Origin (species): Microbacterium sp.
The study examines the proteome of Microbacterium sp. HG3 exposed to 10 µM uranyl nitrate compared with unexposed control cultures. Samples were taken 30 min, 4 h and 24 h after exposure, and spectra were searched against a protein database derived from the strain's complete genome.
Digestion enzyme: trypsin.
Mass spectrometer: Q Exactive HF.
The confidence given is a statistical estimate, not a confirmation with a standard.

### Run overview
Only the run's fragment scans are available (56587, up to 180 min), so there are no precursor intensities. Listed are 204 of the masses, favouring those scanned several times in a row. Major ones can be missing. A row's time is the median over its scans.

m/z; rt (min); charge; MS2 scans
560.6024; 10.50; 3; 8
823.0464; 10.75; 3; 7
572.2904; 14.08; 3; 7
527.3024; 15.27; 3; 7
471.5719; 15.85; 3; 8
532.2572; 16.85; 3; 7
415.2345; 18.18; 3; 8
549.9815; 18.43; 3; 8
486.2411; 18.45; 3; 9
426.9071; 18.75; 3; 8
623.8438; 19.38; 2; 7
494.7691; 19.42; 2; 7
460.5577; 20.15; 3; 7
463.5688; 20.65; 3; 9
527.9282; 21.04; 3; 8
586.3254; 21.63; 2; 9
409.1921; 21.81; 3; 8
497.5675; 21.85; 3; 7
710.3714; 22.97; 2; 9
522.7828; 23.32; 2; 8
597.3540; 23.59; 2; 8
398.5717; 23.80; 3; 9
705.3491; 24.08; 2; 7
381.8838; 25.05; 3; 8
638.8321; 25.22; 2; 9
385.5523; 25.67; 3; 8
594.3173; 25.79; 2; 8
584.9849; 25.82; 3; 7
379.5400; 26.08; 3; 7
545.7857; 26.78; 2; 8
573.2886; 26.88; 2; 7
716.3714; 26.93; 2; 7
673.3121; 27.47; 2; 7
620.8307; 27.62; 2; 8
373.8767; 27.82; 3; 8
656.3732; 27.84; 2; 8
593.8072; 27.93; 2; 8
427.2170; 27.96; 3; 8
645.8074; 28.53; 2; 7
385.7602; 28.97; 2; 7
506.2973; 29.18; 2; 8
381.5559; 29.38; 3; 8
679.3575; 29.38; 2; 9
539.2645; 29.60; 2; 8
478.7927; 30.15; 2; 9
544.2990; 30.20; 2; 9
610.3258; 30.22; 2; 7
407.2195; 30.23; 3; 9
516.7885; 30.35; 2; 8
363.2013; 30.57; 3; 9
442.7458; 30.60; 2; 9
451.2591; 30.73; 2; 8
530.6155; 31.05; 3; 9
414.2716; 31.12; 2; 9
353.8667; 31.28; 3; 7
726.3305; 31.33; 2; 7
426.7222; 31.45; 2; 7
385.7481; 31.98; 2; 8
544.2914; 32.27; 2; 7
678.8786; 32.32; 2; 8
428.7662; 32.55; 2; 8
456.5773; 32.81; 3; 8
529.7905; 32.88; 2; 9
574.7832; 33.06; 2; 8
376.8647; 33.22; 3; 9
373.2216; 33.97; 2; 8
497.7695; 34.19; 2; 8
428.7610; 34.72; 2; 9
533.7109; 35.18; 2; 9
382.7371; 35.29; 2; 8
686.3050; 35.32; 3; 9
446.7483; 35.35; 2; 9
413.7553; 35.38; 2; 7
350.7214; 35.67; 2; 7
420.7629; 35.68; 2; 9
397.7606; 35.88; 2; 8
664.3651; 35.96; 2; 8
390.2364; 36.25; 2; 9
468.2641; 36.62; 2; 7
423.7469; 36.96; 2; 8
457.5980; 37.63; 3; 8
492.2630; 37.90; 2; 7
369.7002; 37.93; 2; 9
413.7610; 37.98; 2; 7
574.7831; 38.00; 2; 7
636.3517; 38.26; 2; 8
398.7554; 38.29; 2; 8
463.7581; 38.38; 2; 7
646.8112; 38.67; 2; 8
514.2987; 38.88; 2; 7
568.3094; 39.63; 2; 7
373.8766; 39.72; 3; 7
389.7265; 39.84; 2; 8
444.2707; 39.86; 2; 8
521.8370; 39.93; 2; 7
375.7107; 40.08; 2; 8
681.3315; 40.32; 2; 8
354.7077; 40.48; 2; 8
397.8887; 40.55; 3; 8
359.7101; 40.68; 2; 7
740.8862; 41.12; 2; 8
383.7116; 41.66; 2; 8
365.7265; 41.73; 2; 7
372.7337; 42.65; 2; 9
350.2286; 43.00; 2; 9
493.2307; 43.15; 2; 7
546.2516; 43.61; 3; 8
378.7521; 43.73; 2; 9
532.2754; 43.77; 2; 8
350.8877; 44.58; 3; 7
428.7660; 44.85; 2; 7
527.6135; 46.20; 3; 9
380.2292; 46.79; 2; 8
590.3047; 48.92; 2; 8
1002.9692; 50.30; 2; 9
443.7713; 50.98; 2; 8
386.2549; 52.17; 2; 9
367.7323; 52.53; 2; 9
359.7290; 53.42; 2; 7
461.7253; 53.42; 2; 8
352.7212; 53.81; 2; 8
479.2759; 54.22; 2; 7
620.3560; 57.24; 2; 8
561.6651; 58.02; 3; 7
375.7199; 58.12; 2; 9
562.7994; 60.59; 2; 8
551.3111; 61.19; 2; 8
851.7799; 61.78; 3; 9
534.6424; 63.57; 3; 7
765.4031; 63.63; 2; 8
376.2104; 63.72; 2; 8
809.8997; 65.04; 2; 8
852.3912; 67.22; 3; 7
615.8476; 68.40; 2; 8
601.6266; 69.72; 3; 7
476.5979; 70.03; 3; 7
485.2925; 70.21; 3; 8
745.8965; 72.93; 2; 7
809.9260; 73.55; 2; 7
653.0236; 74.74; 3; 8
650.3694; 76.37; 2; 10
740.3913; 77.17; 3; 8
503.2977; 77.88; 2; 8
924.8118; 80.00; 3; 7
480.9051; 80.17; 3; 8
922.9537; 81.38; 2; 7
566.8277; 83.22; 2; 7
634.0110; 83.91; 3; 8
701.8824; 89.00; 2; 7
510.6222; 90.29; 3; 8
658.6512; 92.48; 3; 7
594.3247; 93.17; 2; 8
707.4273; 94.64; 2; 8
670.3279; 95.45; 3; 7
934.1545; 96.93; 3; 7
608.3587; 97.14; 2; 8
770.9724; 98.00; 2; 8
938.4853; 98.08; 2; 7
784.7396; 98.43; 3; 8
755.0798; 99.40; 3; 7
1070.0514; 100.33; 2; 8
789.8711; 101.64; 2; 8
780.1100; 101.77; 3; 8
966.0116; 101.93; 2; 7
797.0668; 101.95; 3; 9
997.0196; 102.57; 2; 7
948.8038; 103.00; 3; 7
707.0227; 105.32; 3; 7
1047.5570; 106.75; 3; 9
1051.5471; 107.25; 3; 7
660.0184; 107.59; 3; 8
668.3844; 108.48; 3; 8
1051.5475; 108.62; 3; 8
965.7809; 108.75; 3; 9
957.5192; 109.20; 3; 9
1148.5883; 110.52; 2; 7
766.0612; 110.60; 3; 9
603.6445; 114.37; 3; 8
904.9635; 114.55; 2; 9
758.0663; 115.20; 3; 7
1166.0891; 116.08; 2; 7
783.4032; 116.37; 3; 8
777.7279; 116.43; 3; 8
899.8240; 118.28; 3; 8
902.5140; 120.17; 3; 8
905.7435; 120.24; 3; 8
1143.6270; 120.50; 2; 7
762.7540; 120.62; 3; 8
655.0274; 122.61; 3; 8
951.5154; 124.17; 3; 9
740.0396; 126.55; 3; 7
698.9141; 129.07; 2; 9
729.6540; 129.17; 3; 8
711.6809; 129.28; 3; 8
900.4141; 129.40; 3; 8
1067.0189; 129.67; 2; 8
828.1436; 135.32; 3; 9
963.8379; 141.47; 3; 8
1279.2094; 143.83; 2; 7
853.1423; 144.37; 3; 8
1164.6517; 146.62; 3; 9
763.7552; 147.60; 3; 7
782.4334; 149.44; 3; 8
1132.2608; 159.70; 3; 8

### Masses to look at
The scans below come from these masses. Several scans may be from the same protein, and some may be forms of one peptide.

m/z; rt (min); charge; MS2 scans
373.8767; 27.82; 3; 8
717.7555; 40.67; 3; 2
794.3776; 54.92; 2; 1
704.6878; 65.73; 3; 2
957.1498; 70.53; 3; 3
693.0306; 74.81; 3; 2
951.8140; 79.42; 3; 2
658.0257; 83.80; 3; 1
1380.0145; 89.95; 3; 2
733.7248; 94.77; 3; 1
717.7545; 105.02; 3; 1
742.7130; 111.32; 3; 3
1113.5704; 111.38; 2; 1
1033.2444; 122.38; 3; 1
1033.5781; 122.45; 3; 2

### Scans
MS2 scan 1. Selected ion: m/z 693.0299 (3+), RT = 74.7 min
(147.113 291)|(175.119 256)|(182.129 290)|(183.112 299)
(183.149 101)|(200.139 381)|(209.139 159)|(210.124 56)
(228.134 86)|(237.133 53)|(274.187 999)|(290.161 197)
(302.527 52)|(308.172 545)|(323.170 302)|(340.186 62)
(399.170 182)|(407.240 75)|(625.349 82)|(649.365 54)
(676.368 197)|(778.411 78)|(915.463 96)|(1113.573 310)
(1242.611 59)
Sequences that fit:
- GLHVFAPIEPTHEFLDVR 0.90
From: ATP-dependent DNA ligase (F6W70_14345, A0A4Y4B796, Microbacterium maritypicum)
Matched peaks:
mz,ion
274.187,y2
308.172,b3
1113.573,y9
175.119,y1
290.161,b3-H2O
209.139,HV-CO internal
915.463,y7
625.349,b6
778.411,y6
407.240,b4
340.186,PIE internal
1242.611,y10
649.365,y5
237.133,HV internal

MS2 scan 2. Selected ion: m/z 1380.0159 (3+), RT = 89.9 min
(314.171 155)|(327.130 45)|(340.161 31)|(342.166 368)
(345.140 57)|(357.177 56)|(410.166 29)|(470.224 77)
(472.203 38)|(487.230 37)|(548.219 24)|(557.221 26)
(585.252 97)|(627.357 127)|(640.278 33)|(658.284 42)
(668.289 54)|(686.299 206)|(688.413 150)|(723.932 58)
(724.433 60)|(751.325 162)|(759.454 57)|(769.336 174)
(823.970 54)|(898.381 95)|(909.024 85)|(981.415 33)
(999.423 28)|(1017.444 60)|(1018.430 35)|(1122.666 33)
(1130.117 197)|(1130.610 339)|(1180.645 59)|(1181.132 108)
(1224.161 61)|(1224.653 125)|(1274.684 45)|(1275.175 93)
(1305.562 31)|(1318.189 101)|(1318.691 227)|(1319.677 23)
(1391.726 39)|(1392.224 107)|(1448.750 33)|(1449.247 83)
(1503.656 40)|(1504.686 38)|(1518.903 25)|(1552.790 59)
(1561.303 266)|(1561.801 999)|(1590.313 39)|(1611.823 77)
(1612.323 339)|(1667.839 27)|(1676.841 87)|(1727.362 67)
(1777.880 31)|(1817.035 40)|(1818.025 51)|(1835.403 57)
Sequences that fit:
- (ac)-ADIQDTTETPQNFSTSTPETDAVEAAPRPVLSVPGAAVGR 0.99
Matched peaks:
mz,ion
342.166,b3
1130.610,y23(2+) 13C
1561.303,y31(2+)
1318.691,y27(2+) 13C
686.299,b6
1130.117,y23(2+)
769.336,b7-H2O
314.171,a3
688.413,y14(2+)
627.357,y7
1224.653,y25(2+) 13C
1392.224,y28(2+) 13C
1318.189,y27(2+)
585.252,b5
898.381,b8-H2O
1275.175,y26(2+) 13C
909.024,y19(2+)
1449.247,y29(2+) 13C
1611.823,y32(2+)
470.224,b4
1224.161,y25(2+)
724.433,y15(2+) 13C
1017.444,b9
1180.645,y24(2+)
1552.790,y31-NH3(2+)
723.932,y15(2+)
345.140,QDT internal
759.454,y16(2+)
357.177,DIQ internal
668.289,b6-H2O
823.970,y17(2+)
1818.025,y19 13C
1274.684,y26(2+)
327.130,QDT-H2O internal
1503.656,b13
1817.035,y19
1391.726,y28(2+)
472.203,DIQD internal
487.230,PQNF internal
1448.750,y29(2+)
1122.666,y12
340.161,PQN internal
999.423,b9-H2O
1667.839,y33-NH3(2+)

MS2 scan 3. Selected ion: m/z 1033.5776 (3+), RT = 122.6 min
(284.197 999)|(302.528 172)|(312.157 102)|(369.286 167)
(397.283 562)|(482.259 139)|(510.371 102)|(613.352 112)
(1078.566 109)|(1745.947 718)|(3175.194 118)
Sequences that fit:
- LGLLISEIAQQSVPVGSLDVTLFRDDLAK with an M+1 precursor 0.60
- none of these 0.40
Matched peaks:
mz,ion
284.197,b3
1745.947,y16
397.283,b4
369.286,a4
510.371,b5

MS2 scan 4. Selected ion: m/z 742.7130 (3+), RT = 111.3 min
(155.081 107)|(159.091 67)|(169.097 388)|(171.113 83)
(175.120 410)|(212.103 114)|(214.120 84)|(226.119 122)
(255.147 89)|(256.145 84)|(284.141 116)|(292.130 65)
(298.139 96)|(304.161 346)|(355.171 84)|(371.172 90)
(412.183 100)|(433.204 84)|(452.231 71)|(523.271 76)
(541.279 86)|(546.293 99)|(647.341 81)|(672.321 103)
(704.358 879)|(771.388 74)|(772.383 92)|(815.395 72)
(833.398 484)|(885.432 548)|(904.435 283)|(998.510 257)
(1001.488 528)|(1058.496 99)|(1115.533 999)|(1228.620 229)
Sequences that fit:
- APWSVMVNILGGPAEGTIEER 0.99
Matched peaks:
mz,ion
1115.533,y11
704.358,y6
885.432,b8
1001.488,y9
833.398,y7
175.120,y1
169.097,b2
304.161,y2
904.435,y8
998.510,b9
1228.620,y12
226.119,GPA internal
284.141,PW internal
212.103,GGP internal
155.081,GP internal
672.321,b6
1058.496,y10
546.293,y4
298.139,PAE internal
371.172,PWS internal
541.279,b5
214.120,VN internal
433.204,y3
355.171,b3
256.145,PW-CO internal
171.113,LG internal
647.341,y5
523.271,b5-H2O
771.388,b7
815.395,y7-H2O
159.091,imm W

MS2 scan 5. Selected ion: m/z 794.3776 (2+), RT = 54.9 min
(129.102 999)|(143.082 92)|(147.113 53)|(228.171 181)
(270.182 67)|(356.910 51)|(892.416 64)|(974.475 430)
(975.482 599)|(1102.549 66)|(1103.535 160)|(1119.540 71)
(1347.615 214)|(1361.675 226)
Sequences that fit:
- KVAANWDDDGAPAEK with an M+1 precursor 0.60
- none of these 0.40
From: ATP-dependent DNA ligase (F6W70_14345, A0A4Y4B796, Microbacterium maritypicum), if the peptide is right
Matched peaks:
mz,ion
129.102,y1-H2O
228.171,b2
147.113,y1

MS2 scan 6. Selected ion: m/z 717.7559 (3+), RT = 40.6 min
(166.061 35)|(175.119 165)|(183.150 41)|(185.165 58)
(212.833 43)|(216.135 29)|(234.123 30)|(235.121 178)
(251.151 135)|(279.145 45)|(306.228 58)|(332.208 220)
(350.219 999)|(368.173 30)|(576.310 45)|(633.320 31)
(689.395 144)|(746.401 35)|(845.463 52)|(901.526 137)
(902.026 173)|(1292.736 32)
Sequences that fit:
- VLHPISGRPLVGHVLTTAQR 0.60
- none of these 0.40
Matched peaks:
mz,ion
350.219,b3
332.208,b3-H2O
235.121,HP internal
902.026,y17(2+) 13C
175.119,y1
689.395,y6
901.526,y17(2+)
251.151,LH internal
185.165,a2
576.310,y5

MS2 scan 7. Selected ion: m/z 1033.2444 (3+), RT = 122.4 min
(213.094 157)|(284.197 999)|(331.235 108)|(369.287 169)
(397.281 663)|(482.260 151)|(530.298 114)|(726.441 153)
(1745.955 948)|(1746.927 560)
Sequences that fit:
- LGLLISEIAQQSVPVGSLDVTLFRDDLAK 0.60
- none of these 0.40
Matched peaks:
mz,ion
284.197,b3
1745.955,y16
397.281,b4
369.287,a4
726.441,b7
331.235,y3

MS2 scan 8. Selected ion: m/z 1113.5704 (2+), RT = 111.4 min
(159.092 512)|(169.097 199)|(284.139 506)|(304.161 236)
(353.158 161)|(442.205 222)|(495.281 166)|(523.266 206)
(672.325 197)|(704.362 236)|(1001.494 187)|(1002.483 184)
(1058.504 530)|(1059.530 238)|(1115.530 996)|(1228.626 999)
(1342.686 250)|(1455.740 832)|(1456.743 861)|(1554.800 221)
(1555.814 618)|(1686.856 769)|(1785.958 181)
The same neutral mass as scan 4, in a different charge state and at about the same time. Shared peaks include scan 4's b2, b6, y2, y6, y9, y10, y11 and y12.
Sequences that fit:
- APWSVMVNILGGPAEGTIEER 0.99
Matched peaks:
mz,ion
1228.626,y12
1115.530,y11
1456.743,y14 13C
1455.740,y14
1058.504,y10
159.092,imm W
284.139,PW internal
304.161,y2
704.362,y6
442.205,b4
1554.800,y15
523.266,b5-H2O
169.097,b2
672.325,b6
1001.494,y9

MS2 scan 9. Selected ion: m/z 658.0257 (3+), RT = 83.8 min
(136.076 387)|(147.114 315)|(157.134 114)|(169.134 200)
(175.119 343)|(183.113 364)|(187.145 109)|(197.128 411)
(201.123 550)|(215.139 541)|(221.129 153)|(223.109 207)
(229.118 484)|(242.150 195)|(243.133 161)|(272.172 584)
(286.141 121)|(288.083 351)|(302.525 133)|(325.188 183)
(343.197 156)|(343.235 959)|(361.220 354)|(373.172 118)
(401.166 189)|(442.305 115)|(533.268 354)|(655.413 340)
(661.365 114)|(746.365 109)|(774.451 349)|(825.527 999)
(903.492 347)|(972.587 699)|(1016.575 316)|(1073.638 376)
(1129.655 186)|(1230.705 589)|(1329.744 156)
Sequences that fit:
- IDGDIEVTLLEIKGDSVR 0.99
Matched peaks:
mz,ion
1230.705,y11
201.123,a2
229.118,b2
361.220,y3
533.268,y5
288.083,DGD internal
774.451,y7
903.492,y8
175.119,y1
1016.575,y9
401.166,b4
1129.655,y10
286.141,b3
373.172,a4
661.365,y6
Probable co-eluting peptide: GALTFGLVNVPVK (2+), giving y1 147.114, b3 242.150, b4 343.197, y3 343.235, y4 442.305, y6 655.413, y9 972.587, y10 1073.638

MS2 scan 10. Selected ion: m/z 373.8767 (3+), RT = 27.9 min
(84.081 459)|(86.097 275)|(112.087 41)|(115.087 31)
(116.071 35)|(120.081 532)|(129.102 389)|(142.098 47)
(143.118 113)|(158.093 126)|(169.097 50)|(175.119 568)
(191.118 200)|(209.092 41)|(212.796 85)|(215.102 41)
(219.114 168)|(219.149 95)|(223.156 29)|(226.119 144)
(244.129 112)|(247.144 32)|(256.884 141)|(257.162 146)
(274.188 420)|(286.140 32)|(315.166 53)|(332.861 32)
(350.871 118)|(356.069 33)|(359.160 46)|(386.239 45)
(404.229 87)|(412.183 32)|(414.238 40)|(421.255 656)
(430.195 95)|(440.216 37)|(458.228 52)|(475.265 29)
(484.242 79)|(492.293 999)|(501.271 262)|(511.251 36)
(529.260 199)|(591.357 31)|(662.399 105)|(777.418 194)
Sequences that fit:
- VDKDAVAFVR 0.99
Matched peaks:
mz,ion
492.293,y4
421.255,y3
175.119,y1
120.081,imm F
84.081,imm K-NH3
274.188,y2
191.118,AF-CO internal
529.260,b5
777.418,y7
219.114,AF internal
257.162,y2-NH3
158.093,y1-NH3
244.129,DK internal
662.399,y6
219.149,FV-CO internal
430.195,DKDA internal
404.229,y3-NH3
315.166,KDA internal
458.228,b4
215.102,b2
112.087,imm R-NH3
440.216,b4-H2O
511.251,b5-H2O
247.144,FV internal
286.140,DAV internal
591.357,y5
475.265,y4-NH3

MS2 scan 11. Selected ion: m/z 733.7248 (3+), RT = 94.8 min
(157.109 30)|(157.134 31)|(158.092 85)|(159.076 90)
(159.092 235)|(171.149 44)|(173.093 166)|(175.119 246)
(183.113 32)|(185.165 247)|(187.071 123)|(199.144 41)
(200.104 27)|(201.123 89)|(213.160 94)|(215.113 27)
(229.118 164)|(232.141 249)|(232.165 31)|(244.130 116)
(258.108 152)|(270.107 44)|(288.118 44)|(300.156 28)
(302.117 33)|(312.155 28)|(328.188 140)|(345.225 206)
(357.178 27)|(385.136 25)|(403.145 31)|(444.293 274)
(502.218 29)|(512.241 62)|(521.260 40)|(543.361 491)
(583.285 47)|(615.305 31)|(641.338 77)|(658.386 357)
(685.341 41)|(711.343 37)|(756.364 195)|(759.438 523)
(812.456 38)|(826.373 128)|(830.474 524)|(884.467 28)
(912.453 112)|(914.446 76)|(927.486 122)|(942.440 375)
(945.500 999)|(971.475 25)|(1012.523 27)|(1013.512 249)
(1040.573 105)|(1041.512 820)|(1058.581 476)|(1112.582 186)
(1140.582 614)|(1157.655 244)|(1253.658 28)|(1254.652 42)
Sequences that fit:
- AGEVQRDWVVIDATDVVLGR with an M+1 precursor 0.90
From: 50S ribosomal protein L13 (rplM, A0ACD4B998, Microbacterium maritypicum)
Matched peaks:
mz,ion
945.500,y9
1041.512,b9
1140.582,b10
830.474,y8
759.438,y7
543.361,y5
1058.581,y10
942.440,b8
658.386,y6
444.293,y4
1013.512,a9
232.141,y2
185.165,VI-CO internal
175.119,y1
1157.655,y11
159.092,imm W
345.225,y3
756.364,b7
1112.582,a10
173.093,AT internal
229.118,EV internal
258.108,b3
328.188,VID internal
187.071,GE internal
1040.573,y10-H2O
213.160,VI internal
159.076,GE-CO internal
201.123,EV-CO internal
158.092,y1-NH3
641.338,b6
914.446,a8
171.149,VV-CO internal
270.107,DAT-H2O internal
288.118,DAT internal
1254.652,b11 13C
199.144,VV internal
521.260,b9(2+)
812.456,y8-H2O
403.145,DATD internal
157.109,y1-H2O
1253.658,b11
300.156,IDA internal
215.113,y2-NH3
357.178,b4
1012.523,b19(2+)

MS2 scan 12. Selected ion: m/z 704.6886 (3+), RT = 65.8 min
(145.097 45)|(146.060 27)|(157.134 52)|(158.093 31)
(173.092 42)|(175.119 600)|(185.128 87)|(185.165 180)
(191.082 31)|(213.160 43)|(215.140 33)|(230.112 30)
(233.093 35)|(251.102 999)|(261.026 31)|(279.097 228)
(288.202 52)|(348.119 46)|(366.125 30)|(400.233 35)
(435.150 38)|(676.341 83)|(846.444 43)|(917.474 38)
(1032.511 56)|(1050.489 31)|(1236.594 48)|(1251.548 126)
Sequences that fit:
- DYSSLEIDRGDLFGNVRR 0.60
- none of these 0.40
Matched peaks:
mz,ion
251.102,a2
175.119,y1
279.097,b2
1251.548,b11
348.119,b3-H2O
917.474,y16(2+)
435.150,b4-H2O
158.093,y1-NH3
366.125,b3
Probable co-eluting peptide: TAGFDAAVFEGPAR (2+), giving b2 173.092, b3 230.112, y4 400.233, y6 676.341, y8 846.444, y10 1032.511, y12 1236.594

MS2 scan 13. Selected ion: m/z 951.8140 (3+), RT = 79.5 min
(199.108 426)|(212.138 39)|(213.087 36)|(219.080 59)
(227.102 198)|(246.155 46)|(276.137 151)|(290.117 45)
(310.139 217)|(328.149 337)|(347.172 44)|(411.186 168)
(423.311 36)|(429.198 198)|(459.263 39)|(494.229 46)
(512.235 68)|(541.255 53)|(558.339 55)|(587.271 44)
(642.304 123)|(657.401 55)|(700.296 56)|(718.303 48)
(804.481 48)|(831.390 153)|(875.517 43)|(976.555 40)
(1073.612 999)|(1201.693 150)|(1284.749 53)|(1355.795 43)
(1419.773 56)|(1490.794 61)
Sequences that fit:
- TPETTGMIGAEQFAAM(ox)KPTAFVVNVAR 0.99
Matched peaks:
mz,ion
1073.612,y10
199.108,b2
328.149,b3
310.139,b3-H2O
429.198,b4
227.102,PE internal
411.186,b4-H2O
831.390,b8
276.137,M(ox)K internal
1201.693,y11
512.235,b5-H2O
1490.794,y14
219.080,AM(ox) internal
700.296,b7-H2O
1419.773,y13
558.339,y5
657.401,y6
804.481,y7
718.303,b7
246.155,y2
290.117,TGM internal
347.172,QFA internal
587.271,b6
875.517,y8
976.555,y9
459.263,y4

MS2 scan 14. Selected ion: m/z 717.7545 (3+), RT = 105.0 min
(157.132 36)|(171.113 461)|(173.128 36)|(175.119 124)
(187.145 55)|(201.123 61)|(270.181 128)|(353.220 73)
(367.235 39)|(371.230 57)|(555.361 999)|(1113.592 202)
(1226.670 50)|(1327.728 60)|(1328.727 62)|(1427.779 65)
Sequences that fit:
- AVVTLGTLADRLTGIDPGILR 0.90
Matched peaks:
mz,ion
555.361,y5
171.113,b2
270.181,b3
175.119,y1
353.220,b4-H2O
201.123,VT internal
371.230,b4
173.128,VT-CO internal

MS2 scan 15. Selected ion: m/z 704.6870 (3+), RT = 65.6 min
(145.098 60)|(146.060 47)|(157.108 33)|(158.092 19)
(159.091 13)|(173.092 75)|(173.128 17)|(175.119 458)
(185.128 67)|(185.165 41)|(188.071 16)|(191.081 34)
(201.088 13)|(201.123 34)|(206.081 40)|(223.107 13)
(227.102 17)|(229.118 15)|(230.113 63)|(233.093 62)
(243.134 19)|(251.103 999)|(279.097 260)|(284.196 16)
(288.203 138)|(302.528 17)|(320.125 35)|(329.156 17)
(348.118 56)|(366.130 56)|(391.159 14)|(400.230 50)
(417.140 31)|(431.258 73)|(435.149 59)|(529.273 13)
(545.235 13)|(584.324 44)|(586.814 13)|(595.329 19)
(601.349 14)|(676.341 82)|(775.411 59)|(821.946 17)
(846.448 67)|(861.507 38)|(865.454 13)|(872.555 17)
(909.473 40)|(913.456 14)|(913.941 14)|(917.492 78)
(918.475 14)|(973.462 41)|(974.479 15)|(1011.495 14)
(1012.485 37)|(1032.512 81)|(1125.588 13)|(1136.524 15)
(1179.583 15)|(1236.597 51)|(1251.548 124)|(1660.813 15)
Sequences that fit:
- DYSSLEIDRGDLFGNVRR 0.90
Matched peaks:
mz,ion
251.103,a2
175.119,y1
279.097,b2
1251.548,b11
917.492,y16(2+)
431.258,y7(2+)
435.149,b4-H2O
348.118,b3-H2O
366.130,b3
584.324,y5-NH3
861.507,y7
201.123,SL internal
157.108,y1-H2O
595.329,y10(2+)
158.092,y1-NH3
243.134,LE internal
173.128,SL-CO internal
821.946,y14-NH3(2+)
329.156,DRG internal
1136.524,b10
229.118,ID internal
601.349,y5
865.454,y15-NH3(2+)
586.814,y10-NH3(2+)
Probable co-eluting peptide: TAGFDAAVFEGPAR (2+), giving b2 173.092, b3 230.113, y4 400.230, y5 529.273, y6 676.341, y7 775.411, y8 846.448, y10 1032.512, y11 1179.583, y12 1236.597

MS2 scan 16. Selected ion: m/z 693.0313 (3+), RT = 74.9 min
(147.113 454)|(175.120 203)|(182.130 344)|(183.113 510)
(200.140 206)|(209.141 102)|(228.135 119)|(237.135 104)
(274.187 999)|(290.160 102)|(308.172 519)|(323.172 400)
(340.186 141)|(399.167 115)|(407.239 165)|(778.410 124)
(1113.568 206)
Same precursor as scan 1 and at about the same time. Recurring here: scan 1's b3, b4, y1, y2, y6 and y9.
Sequences that fit:
- GLHVFAPIEPTHEFLDVR 0.90
From: ATP-dependent DNA ligase (F6W70_14345, A0A4Y4B796, Microbacterium maritypicum)
Matched peaks:
mz,ion
274.187,y2
308.172,b3
1113.568,y9
175.120,y1
407.239,b4
340.186,PIE internal
778.410,y6
237.135,HV internal
209.141,HV-CO internal
290.160,b3-H2O

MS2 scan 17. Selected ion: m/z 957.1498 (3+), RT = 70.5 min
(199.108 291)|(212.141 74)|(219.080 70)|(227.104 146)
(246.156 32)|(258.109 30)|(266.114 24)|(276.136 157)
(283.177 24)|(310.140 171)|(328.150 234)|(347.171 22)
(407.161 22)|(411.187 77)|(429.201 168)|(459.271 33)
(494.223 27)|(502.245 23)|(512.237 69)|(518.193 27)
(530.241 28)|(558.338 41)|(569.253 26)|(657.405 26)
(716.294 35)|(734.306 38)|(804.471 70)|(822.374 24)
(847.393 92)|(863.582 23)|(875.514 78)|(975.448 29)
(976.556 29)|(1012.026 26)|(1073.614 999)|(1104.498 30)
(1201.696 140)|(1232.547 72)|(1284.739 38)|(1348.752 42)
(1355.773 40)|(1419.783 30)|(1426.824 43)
Against scan 13, this peptide measures about 16.01 Da heavier. Recurring here: scan 13's y5, y6, y7, y8, y9, y10, y11 and y13. Moved by the same mass: scan 13's b7 to 734.306, b8 to 847.393.
Sequences that fit:
- TPETTGM(ox)IGAEQFAAM(ox)KPTAFVVNVAR 0.99
Matched peaks:
mz,ion
1073.614,y10
199.108,b2
328.150,b3
310.140,b3-H2O
429.201,b4
276.136,QF internal
227.104,PE internal
1201.696,y11
847.393,b8
875.514,y8
411.187,b4-H2O
1232.547,b12
804.471,y7
219.080,AM(ox) internal
512.237,b5-H2O
1426.824,y14-CH4SO
1348.752,y12
558.338,y5
1284.739,y12-CH4SO
734.306,b7
716.294,b7-H2O
459.271,y4
246.156,y2
1104.498,b11
258.109,EQ internal
1419.783,y13
975.448,b10
976.556,y9
530.241,b5
657.405,y6
569.253,b6-H2O
1012.026,y19(2+)
407.161,TTGM(ox) internal
347.171,QFA internal

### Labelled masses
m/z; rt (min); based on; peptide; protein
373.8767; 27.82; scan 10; VDKDAVAFVR; -
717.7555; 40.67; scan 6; VLHPISGRPLVGHVLTTAQR (uncertain); -
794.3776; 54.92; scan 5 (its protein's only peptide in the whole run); KVAANWDDDGAPAEK with an M+1 precursor (uncertain); ATP-dependent DNA ligase (A0A4Y4B796), if the peptide is right (rests on one peptide)
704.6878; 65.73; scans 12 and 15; DYSSLEIDRGDLFGNVRR; -
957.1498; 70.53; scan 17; TPETTGM(ox)IGAEQFAAM(ox)KPTAFVVNVAR; -
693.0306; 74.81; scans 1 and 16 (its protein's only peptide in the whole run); GLHVFAPIEPTHEFLDVR; ATP-dependent DNA ligase (A0A4Y4B796) (rests on one peptide)
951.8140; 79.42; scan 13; TPETTGMIGAEQFAAM(ox)KPTAFVVNVAR; -
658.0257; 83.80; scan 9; IDGDIEVTLLEIKGDSVR; -
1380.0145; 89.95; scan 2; (ac)-ADIQDTTETPQNFSTSTPETDAVEAAPRPVLSVPGAAVGR; -
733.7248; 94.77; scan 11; AGEVQRDWVVIDATDVVLGR with an M+1 precursor; rplM
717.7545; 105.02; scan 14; AVVTLGTLADRLTGIDPGILR; -
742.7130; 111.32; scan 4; APWSVMVNILGGPAEGTIEER; -
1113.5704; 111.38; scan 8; APWSVMVNILGGPAEGTIEER; -
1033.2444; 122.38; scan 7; LGLLISEIAQQSVPVGSLDVTLFRDDLAK (uncertain); -
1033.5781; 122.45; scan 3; LGLLISEIAQQSVPVGSLDVTLFRDDLAK with an M+1 precursor (uncertain); -